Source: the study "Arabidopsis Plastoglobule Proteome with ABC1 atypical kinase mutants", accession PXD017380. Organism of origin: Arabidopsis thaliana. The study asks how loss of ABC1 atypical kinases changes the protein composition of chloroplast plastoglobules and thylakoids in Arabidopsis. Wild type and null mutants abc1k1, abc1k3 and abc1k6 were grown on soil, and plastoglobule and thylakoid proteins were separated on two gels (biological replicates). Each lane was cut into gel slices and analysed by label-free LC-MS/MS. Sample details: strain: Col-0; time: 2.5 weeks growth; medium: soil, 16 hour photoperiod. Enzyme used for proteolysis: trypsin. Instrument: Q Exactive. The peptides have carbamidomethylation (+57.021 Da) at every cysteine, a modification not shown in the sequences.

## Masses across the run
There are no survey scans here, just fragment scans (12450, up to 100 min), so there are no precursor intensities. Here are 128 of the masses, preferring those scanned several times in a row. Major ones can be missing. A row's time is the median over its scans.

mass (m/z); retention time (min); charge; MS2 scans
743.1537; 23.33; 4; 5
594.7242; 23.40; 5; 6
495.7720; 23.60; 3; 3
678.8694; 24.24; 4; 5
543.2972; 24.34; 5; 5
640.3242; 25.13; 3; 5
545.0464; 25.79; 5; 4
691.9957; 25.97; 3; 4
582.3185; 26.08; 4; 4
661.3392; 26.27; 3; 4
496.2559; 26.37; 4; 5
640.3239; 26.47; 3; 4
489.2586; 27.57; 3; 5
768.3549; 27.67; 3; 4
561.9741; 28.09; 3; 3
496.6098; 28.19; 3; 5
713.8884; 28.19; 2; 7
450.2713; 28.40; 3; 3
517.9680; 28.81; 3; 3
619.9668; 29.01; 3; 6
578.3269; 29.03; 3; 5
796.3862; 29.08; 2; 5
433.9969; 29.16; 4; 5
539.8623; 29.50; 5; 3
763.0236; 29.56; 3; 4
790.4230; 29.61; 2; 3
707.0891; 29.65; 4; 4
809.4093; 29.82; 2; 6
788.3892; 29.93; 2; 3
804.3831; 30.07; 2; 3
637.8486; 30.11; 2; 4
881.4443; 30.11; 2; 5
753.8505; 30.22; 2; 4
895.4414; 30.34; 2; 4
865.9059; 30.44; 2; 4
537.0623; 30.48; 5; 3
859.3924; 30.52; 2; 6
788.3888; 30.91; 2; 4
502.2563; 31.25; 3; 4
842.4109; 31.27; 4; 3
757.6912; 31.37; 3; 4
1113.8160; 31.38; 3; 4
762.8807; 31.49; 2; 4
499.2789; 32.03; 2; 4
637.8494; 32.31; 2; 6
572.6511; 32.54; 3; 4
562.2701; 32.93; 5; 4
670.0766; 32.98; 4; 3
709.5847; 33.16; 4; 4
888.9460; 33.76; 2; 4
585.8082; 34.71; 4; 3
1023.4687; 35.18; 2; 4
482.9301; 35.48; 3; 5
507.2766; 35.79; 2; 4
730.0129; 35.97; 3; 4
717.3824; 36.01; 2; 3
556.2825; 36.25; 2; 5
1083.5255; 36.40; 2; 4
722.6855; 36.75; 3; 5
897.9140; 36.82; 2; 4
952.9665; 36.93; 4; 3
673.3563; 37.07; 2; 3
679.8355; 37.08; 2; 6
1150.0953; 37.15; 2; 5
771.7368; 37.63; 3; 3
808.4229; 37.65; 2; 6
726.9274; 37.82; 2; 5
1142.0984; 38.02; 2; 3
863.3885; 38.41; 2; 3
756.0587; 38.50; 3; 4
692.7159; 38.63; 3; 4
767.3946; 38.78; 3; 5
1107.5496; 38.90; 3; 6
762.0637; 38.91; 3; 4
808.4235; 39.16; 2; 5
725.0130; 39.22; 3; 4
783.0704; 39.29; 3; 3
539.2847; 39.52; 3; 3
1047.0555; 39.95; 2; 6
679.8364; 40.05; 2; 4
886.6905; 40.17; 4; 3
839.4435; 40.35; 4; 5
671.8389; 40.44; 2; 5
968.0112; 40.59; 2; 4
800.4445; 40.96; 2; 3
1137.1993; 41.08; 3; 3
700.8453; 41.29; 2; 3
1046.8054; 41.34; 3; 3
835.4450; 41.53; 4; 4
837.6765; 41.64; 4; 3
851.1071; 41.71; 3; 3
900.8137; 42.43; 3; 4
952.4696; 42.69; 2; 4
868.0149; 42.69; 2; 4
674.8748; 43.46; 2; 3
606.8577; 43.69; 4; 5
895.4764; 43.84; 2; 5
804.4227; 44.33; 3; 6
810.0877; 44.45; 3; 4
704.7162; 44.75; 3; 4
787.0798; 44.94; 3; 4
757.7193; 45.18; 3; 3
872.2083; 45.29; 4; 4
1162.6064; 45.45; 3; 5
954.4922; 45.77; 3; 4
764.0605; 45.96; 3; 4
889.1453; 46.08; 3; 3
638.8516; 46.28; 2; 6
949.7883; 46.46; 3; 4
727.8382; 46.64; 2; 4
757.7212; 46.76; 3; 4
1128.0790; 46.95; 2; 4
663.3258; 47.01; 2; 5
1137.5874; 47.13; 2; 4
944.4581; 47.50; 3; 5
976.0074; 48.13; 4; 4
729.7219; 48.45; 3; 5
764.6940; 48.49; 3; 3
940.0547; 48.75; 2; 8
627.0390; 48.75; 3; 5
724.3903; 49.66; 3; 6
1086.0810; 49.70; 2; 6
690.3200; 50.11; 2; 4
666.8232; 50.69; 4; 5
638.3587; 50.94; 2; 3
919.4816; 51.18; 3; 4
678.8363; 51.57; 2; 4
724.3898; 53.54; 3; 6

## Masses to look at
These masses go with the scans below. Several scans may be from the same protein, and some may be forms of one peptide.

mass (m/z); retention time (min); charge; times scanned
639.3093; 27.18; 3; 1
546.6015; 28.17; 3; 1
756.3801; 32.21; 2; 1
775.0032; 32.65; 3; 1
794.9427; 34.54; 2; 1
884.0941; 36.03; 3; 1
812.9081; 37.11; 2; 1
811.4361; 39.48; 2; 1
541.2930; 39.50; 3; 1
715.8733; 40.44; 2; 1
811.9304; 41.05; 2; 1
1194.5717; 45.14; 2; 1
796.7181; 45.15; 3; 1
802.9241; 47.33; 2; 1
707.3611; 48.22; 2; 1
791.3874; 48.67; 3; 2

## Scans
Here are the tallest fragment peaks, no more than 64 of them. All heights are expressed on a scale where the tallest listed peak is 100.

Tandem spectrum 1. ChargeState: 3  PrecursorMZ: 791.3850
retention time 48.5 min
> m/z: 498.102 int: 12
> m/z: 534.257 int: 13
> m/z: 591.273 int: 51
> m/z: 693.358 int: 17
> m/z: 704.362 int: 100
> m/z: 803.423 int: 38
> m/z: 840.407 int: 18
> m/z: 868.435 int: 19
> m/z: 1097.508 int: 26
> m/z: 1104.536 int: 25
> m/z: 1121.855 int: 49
Fragment matches: 534.257 y5, 591.273 y6 +G, 704.362 y7 +L, 803.423 y8 +V, 1104.536 y10 +DW, 693.358 b6, 840.407 b7 +M(ox)
Ranked matches: {"FFVDIAM(ox)PSMLDWVLGGNSEK": 0.55, "FFVDIAMPSM(ox)LDWVLGGNSEK": 0.35}

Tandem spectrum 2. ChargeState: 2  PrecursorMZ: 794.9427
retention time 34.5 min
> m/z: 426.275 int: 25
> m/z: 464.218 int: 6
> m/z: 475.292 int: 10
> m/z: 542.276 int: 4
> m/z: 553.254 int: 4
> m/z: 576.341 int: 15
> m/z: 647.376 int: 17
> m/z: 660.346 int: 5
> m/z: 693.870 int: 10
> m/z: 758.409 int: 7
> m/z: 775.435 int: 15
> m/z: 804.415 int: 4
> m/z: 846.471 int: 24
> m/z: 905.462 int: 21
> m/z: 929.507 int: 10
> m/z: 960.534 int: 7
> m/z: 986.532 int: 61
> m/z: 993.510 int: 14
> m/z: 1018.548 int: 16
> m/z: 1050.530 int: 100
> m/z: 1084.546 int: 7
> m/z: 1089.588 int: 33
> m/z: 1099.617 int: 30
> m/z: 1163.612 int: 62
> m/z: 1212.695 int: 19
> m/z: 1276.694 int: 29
Fragment matches: 475.292 y5, 576.341 y6 +T, 647.376 y7 +A, 775.435 y8 +Q, 846.471 y9 +A, 993.510 y10 +M(ox), 1050.530 y11 +G, 1163.612 y12 +L, 1276.694 y13 +L, 426.275 b4, 758.409 y8-17, 929.507 y10-64, 986.532 y11-64, 1099.617 y12-64, 1212.695 y13-64, 693.870 y14-18^2
Ranked matches: {"ALQLLGM(ox)AQATGLSAK": 0.99}

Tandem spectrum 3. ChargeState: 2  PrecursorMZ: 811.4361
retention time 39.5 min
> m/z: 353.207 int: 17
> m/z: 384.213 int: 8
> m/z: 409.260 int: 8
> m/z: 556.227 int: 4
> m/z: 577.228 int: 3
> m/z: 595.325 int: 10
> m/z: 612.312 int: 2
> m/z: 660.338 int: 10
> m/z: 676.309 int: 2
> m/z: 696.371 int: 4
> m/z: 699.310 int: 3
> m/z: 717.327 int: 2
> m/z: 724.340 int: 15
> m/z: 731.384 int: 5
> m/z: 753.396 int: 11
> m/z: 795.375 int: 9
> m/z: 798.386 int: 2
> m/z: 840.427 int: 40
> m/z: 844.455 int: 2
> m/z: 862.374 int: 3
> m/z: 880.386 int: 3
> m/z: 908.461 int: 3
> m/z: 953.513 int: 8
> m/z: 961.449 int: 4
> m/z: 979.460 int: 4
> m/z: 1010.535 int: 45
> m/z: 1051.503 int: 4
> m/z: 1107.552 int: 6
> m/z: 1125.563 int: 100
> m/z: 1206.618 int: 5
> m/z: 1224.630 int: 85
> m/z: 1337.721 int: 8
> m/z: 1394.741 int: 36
Fragment matches: 595.325 y4, 696.371 y5 +T, 753.396 y6 +G, 840.427 y7 +S, 953.513 y8 +I, 1010.535 y9 +G, 1125.563 y10 +D, 1224.630 y11 +V, 1337.721 y12 +L, 1394.741 y13 +G, 1107.552 y10-18, 1206.618 y11-18
Ranked matches: {"INGLVDGISGTWYVK": 0.99}

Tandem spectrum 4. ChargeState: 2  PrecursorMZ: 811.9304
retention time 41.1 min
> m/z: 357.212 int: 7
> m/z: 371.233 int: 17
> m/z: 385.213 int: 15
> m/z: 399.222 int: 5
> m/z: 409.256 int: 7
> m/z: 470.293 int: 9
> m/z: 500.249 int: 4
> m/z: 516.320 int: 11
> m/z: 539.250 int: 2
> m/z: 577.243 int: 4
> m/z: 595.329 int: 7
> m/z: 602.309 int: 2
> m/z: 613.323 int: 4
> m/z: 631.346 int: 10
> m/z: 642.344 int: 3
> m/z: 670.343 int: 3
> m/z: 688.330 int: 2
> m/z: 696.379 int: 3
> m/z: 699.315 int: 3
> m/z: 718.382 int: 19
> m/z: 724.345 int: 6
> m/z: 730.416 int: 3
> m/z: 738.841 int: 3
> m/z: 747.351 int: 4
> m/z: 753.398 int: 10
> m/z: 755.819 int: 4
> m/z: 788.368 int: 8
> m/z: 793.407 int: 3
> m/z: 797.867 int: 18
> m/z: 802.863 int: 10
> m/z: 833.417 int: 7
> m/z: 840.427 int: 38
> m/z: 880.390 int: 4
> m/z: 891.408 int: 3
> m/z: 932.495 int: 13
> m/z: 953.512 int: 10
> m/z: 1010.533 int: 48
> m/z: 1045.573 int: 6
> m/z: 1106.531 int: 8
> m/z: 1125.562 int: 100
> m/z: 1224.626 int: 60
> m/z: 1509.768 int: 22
Against scan 3, the neutral mass is about 0.99 Da heavier. The peaks in common include that scan's y4, y5, y6, y7, y8, y9, y10 and y11.
Fragment matches: 595.329 y4, 696.379 y5 +T, 753.398 y6 +G, 840.427 y7 +S, 953.512 y8 +I, 1010.533 y9 +G, 1125.562 y10 +D, 1224.626 y11 +V, 1509.768 y14 +N(deam)GL, 399.222 b4, 613.323 b6 +VD, 670.343 b7 +G, 371.233 a4, 642.344 a7
Ranked matches: {"IN(deam)GLVDGISGTWYVK": 0.98}

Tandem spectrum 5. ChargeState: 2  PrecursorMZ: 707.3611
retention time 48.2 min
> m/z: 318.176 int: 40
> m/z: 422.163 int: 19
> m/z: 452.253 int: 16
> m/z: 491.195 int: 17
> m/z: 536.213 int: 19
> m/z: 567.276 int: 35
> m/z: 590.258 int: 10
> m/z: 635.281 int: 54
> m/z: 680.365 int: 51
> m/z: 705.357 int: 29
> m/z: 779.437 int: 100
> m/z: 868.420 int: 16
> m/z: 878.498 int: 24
Fragment matches: 452.253 y4, 567.276 y5 +D, 680.365 y6 +I, 779.437 y7 +V, 878.498 y8 +V, 422.163 b3 +(pyro)-QFY, 536.213 b4 +N, 635.281 b5 +V
Ranked matches: {"(pyro)-QFYNVVIDTFGK": 0.99}

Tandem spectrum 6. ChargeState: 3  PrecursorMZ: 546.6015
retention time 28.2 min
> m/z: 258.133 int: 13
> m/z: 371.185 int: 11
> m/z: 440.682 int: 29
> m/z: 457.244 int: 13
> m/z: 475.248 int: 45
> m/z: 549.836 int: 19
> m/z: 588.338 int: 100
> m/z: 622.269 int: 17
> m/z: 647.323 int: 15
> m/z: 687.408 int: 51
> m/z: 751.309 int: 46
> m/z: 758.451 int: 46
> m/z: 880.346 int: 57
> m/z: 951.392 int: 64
Fragment matches: nothing assigned
Ranked matches: unknown

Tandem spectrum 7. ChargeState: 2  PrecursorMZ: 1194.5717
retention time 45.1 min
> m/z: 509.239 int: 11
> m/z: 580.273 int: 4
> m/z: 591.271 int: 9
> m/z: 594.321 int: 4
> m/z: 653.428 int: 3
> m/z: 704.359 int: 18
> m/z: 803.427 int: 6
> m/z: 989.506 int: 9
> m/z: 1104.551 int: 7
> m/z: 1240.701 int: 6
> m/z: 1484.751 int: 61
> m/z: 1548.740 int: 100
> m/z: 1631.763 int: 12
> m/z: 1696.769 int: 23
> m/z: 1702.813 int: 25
Fragment matches: 591.271 y6, 704.359 y7 +L, 803.427 y8 +V, 989.506 y9 +W, 1548.740 y14, 509.239 b4, 1702.813 y16-64
Ranked matches: {"FFVDIAM(ox)PSM(ox)LDWVLGGNSEK": 0.90}

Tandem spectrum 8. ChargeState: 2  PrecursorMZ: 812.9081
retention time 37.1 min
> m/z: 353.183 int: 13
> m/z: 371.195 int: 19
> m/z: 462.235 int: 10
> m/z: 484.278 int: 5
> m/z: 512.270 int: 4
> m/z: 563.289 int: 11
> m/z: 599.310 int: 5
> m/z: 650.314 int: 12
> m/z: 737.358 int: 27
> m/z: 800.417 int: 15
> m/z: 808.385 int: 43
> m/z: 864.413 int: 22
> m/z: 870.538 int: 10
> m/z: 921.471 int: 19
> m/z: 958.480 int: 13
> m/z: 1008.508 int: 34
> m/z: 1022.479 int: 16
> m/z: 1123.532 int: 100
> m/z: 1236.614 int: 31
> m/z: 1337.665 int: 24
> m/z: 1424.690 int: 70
Fragment matches: 462.235 y3 +WEK, 563.289 y4 +T, 650.314 y5 +S, 737.358 y6 +S, 808.385 y7 +A, 921.471 y8 +L, 1008.508 y9 +S, 1123.532 y10 +D, 1236.614 y11 +I, 1337.665 y12 +T, 1424.690 y13 +S, 371.195 b4-18, 484.278 b5-18, 599.310 b6-18
Ranked matches: {"SISTIDSLASSTWEK": 0.99}

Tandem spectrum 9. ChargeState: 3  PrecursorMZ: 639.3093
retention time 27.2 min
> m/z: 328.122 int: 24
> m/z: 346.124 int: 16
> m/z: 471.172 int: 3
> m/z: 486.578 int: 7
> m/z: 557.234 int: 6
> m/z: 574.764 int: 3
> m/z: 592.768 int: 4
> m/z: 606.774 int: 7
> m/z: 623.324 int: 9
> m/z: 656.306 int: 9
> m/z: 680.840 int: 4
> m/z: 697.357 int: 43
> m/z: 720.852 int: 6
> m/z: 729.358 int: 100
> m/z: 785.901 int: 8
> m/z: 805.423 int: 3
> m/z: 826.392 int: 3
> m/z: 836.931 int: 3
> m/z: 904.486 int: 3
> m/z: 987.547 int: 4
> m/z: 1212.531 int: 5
Fragment matches: 987.547 y9, 623.324 y11^2 +EE, 680.840 y12^2 +D, 729.358 y13^2 +P, 785.901 y14^2 +L, 346.124 b3 +DET, 697.357 y13-64^2, 720.852 y13-17^2, 471.172 internal PDEE
Ranked matches: {"DETLPDEEGM(ox)NRPAVVK": 0.90}

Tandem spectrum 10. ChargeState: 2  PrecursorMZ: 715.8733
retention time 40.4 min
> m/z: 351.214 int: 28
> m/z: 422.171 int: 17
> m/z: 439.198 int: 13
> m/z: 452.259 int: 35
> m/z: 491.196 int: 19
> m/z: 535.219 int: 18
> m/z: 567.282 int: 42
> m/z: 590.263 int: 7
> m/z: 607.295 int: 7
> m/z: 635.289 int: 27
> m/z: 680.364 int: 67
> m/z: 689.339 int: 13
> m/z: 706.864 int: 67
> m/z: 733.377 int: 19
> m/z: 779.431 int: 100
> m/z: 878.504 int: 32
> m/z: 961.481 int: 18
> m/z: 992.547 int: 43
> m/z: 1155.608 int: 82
Against scan 5, this peptide measures about 17.02 Da heavier. Recurring here: that scan's y4, y5, y6, y7 and y8. Shifted by that mass: scan 5's b3 to 439.198.
Fragment matches: 452.259 y4, 567.282 y5 +D, 680.364 y6 +I, 779.431 y7 +V, 878.504 y8 +V, 992.547 y9 +N, 1155.608 y10 +Y, 439.198 b3 +QFY, 422.171 b3-17, 635.289 b5-17, 733.377 b6-18, 961.481 b8-18, 706.864 prec-18^2
Ranked matches: {"QFYNVVIDTFGK": 0.99}

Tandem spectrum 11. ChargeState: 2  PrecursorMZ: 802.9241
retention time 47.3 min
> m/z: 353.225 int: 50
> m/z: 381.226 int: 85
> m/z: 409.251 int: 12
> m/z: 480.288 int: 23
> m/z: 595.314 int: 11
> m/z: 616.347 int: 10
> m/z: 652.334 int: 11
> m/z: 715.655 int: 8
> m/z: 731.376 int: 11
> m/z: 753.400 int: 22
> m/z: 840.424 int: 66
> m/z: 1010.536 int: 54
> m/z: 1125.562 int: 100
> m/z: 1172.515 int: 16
Fragment matches: 409.251 y3 +YVK, 753.400 y6 +GTW, 840.424 y7 +S, 1010.536 y9 +GI, 1125.562 y10 +D, 480.288 b5, 595.314 b6 +D, 652.334 b7 +G
Ranked matches: {"IN(-nh3)GLVDGISGTWYVK": 0.35}

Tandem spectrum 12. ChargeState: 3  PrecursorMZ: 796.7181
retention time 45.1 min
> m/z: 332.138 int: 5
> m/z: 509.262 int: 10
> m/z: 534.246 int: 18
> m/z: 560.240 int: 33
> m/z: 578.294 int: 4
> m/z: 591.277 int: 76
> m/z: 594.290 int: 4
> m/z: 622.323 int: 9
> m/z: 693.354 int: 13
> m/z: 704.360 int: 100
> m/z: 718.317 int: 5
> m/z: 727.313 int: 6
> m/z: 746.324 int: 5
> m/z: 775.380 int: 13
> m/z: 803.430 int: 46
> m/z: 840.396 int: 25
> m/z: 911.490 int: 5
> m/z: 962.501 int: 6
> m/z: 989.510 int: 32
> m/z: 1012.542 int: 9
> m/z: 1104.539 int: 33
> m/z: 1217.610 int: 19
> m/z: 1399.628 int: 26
Same neutral mass as scan 7, at another charge and at about the same time. The peaks in common include that scan's y6, y7, y8 and y9.
Fragment matches: 534.246 y5, 591.277 y6 +G, 704.360 y7 +L, 803.430 y8 +V, 989.510 y9 +W, 1104.539 y10 +D, 1217.610 y11 +L, 622.323 b5, 693.354 b6 +A, 840.396 b7 +M(ox), 1399.628 b12, 775.380 prec-64^3, 560.240 internal PSM(ox)LD
Ranked matches: {"FFVDIAM(ox)PSM(ox)LDWVLGGNSEK": 0.99}

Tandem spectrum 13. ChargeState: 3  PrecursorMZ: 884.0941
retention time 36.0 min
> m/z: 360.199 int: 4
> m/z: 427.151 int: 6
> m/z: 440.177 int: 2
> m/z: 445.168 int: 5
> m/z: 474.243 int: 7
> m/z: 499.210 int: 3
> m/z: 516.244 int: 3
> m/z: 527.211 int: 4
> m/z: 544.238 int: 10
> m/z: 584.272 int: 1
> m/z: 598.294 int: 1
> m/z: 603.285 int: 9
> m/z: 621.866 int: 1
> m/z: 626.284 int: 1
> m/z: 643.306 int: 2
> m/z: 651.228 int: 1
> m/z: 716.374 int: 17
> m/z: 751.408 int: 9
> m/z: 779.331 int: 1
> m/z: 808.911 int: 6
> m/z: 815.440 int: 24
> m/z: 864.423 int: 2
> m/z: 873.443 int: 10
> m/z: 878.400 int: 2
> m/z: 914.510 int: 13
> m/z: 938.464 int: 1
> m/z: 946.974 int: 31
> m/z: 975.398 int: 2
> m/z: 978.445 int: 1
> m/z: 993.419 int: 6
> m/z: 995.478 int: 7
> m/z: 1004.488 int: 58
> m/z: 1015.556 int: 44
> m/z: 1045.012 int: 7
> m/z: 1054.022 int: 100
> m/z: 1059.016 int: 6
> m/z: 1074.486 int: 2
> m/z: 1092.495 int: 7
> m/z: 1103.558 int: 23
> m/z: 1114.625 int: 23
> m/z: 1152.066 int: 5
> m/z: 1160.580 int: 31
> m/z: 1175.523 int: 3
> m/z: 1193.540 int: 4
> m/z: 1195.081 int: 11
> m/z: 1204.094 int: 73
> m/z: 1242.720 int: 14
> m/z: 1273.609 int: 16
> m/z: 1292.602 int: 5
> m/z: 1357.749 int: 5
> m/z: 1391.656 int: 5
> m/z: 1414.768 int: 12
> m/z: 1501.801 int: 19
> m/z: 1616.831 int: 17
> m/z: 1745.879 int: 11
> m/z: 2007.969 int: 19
Fragment matches: 360.199 y3 +GQR, 474.243 y4 +N, 603.285 y5 +E, 716.374 y6 +L, 815.440 y7 +V, 914.510 y8 +V, 1015.556 y9 +T, 1114.625 y10 +V, 1242.720 y11 +K, 621.866 y11^2, 1357.749 y12 +D, 1414.768 y13 +G, 1501.801 y14 +S, 751.408 y14^2, 1616.831 y15 +D, 808.911 y15^2, 1745.879 y16 +E, 873.443 y16^2, 946.974 y17^2 +F, 2007.969 y18 +D, 1004.488 y18^2, 1054.022 y19^2 +V, 1103.558 y20^2 +V, 1160.580 y21^2 +N, 1204.094 y22^2 +S, 445.168 b4, 544.238 b5 +V, 643.306 b6 +V, 938.464 y17-17^2, 995.478 y18-18^2, 1045.012 y19-18^2, 1152.066 y21-17^2, 1195.081 y22-18^2, 527.211 b5-17, 626.284 b6-17, 516.244 a5
Ranked matches: {"NESNVVDFEDSGDKVTVVLENGQR": 0.99}

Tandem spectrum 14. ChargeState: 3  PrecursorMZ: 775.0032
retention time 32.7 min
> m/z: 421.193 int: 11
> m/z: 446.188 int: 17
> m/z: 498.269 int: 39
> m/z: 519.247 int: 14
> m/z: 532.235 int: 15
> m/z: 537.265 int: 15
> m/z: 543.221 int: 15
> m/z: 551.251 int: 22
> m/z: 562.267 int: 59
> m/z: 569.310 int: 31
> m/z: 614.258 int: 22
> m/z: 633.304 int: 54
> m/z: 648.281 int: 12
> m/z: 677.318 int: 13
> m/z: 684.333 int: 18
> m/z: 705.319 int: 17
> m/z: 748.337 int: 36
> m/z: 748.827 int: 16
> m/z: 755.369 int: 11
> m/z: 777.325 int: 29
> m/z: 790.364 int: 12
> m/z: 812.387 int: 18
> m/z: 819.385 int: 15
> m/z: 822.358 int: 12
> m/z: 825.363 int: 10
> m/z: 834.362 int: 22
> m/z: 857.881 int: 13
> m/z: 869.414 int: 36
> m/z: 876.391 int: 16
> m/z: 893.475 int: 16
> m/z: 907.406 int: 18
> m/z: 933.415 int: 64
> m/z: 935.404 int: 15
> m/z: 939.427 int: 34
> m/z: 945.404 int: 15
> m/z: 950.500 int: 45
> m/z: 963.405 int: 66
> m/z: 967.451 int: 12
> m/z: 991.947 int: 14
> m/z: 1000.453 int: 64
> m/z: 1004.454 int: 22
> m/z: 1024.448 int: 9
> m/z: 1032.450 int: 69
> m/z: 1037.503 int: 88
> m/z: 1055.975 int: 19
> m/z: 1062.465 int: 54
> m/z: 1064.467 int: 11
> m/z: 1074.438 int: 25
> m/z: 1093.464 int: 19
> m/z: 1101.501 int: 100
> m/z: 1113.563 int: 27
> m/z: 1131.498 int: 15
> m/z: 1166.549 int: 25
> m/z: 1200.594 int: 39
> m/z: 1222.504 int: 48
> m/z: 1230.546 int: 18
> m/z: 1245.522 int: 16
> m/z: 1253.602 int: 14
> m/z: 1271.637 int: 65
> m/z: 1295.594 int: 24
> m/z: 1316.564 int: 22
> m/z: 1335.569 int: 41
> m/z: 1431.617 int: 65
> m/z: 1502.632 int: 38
Fragment matches: 562.267 y5, 633.304 y6 +A, 748.337 y7 +D, 876.391 y9 +GA, 933.415 y10 +G, 1004.454 y11 +A, 1101.501 y12 +P, 551.251 y12^2, 1230.546 y13 +E, 748.827 y15^2 +HE, 822.358 y16^2 +F, 857.881 y17^2 +A, 939.427 y18^2 +Y, 1032.450 y19^2 +W, 446.188 b3 +MQW, 1093.464 b8, 1222.504 b9 +E, 498.269 y5-64, 569.310 y6-64, 684.333 y7-64, 755.369 y8-64, 812.387 y9-64, 869.414 y10-64, 1037.503 y12-64, 1166.549 y13-64, 1295.594 y14-64, 790.364 y16-64^2, 1000.453 y19-64^2, 543.221 internal FHEE
Ranked matches: {"MQWYAFHEEPAGGADAPNGM(ox)K": 0.99}

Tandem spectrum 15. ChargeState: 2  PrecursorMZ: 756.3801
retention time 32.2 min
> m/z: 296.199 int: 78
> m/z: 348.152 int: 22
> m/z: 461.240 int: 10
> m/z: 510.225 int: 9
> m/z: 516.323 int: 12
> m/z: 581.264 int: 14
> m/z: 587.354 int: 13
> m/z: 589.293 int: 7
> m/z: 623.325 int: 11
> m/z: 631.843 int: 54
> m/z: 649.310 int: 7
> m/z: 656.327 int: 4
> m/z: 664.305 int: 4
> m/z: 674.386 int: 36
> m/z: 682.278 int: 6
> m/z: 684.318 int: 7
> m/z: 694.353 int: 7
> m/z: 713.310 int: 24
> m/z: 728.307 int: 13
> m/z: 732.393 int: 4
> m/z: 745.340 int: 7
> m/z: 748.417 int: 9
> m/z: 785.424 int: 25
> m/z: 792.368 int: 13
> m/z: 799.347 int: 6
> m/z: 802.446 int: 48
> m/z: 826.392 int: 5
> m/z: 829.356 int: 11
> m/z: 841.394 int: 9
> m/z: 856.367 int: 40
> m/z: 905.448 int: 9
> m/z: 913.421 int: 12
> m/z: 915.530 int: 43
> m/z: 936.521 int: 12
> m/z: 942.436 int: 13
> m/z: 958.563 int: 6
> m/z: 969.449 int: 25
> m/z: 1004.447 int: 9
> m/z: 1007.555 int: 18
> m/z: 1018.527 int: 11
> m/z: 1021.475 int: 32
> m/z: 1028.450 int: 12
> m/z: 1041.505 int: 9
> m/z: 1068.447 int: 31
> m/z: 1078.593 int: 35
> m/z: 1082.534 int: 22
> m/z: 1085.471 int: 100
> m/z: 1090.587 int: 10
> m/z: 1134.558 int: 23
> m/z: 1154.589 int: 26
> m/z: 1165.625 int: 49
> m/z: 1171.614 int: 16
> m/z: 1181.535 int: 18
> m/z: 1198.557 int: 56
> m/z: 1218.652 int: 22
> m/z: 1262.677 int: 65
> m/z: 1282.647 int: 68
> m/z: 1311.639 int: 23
Fragment matches: 713.310 y6, 826.392 y7 +I, 913.421 y8 +S, 1028.450 y9 +D, 1085.471 y10 +G, 1198.557 y11 +L, 1311.639 y12 +L, 656.327 y12^2, 936.521 b9, 1007.555 b10 +A, 1154.589 b11 +M(ox), 1282.647 b12 +Q, 649.310 y6-64, 1021.475 y10-64, 1068.447 y10-17, 1134.558 y11-64, 1181.535 y11-17, 296.199 b3-18, 1090.587 b11-64, 1218.652 b12-64
Ranked matches: {"VTLLGDSIHAM(ox)QPN": 0.99}

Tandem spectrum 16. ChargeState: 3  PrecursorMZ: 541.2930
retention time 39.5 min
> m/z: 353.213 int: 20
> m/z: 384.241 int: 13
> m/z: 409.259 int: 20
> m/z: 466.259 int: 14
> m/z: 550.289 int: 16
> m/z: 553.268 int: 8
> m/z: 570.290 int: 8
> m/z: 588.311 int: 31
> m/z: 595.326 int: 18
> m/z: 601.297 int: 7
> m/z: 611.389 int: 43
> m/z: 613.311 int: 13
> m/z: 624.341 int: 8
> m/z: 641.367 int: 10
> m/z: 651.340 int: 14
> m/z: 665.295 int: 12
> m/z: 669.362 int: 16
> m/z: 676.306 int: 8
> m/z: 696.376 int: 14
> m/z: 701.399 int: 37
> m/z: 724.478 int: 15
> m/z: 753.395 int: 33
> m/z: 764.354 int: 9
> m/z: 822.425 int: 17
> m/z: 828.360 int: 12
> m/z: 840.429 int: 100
Same neutral mass as scan 3, at another charge and at about the same time. Recurring here: that scan's y4, y5, y6 and y7.
Fragment matches: 595.326 y4, 696.376 y5 +T, 753.395 y6 +G, 840.429 y7 +S, 669.362 b7, 822.425 y7-18, 641.367 a7
Ranked matches: {"INGLVDGISGTWYVK": 0.90}

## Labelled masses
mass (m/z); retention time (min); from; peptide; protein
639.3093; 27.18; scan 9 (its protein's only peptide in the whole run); DETLPDEEGM(ox)NRPAVVK; KU70 (rests on one peptide)
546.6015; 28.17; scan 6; unlabelled; -
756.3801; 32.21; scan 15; VTLLGDSIHAM(ox)QPN; ZEP
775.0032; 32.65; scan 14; MQWYAFHEEPAGGADAPNGM(ox)K; ZEP
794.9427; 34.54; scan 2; ALQLLGM(ox)AQATGLSAK; CRP1
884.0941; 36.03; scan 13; NESNVVDFEDSGDKVTVVLENGQR; ZEP
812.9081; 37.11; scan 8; SISTIDSLASSTWEK; RHD3
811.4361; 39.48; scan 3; INGLVDGISGTWYVK; ZEP
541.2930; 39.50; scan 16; INGLVDGISGTWYVK; ZEP
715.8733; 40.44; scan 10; QFYNVVIDTFGK; CRP1
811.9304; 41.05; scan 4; IN(deam)GLVDGISGTWYVK; ZEP
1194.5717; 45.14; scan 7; FFVDIAM(ox)PSM(ox)LDWVLGGNSEK; ZEP
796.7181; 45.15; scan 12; FFVDIAM(ox)PSM(ox)LDWVLGGNSEK; ZEP
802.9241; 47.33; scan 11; IN(-nh3)GLVDGISGTWYVK (only a guess); ZEP, if the peptide is right
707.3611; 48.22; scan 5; (pyro)-QFYNVVIDTFGK; CRP1
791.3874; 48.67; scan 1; FFVDIAM(ox)PSMLDWVLGGNSEK (site uncertain); ZEP

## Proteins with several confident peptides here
- Scans 1, 3, 4, 7, 12, 13, 14, 15 and 16: 5 peptides of Zeaxanthin epoxidase, chloroplastic (ZEP, Q9FGC7). These scans cover residues 158-172, 210-233, 303-323, 368-381 and 477-497 of its 667 residues. Scan 11 may belong here too.
- Scans 2, 5 and 10: 2 peptides of Pentatricopeptide repeat-containing protein At5g42310, chloroplastic (CRP1, Q8L844). These scans cover residues 288-303 and 445-456 of its 709 residues.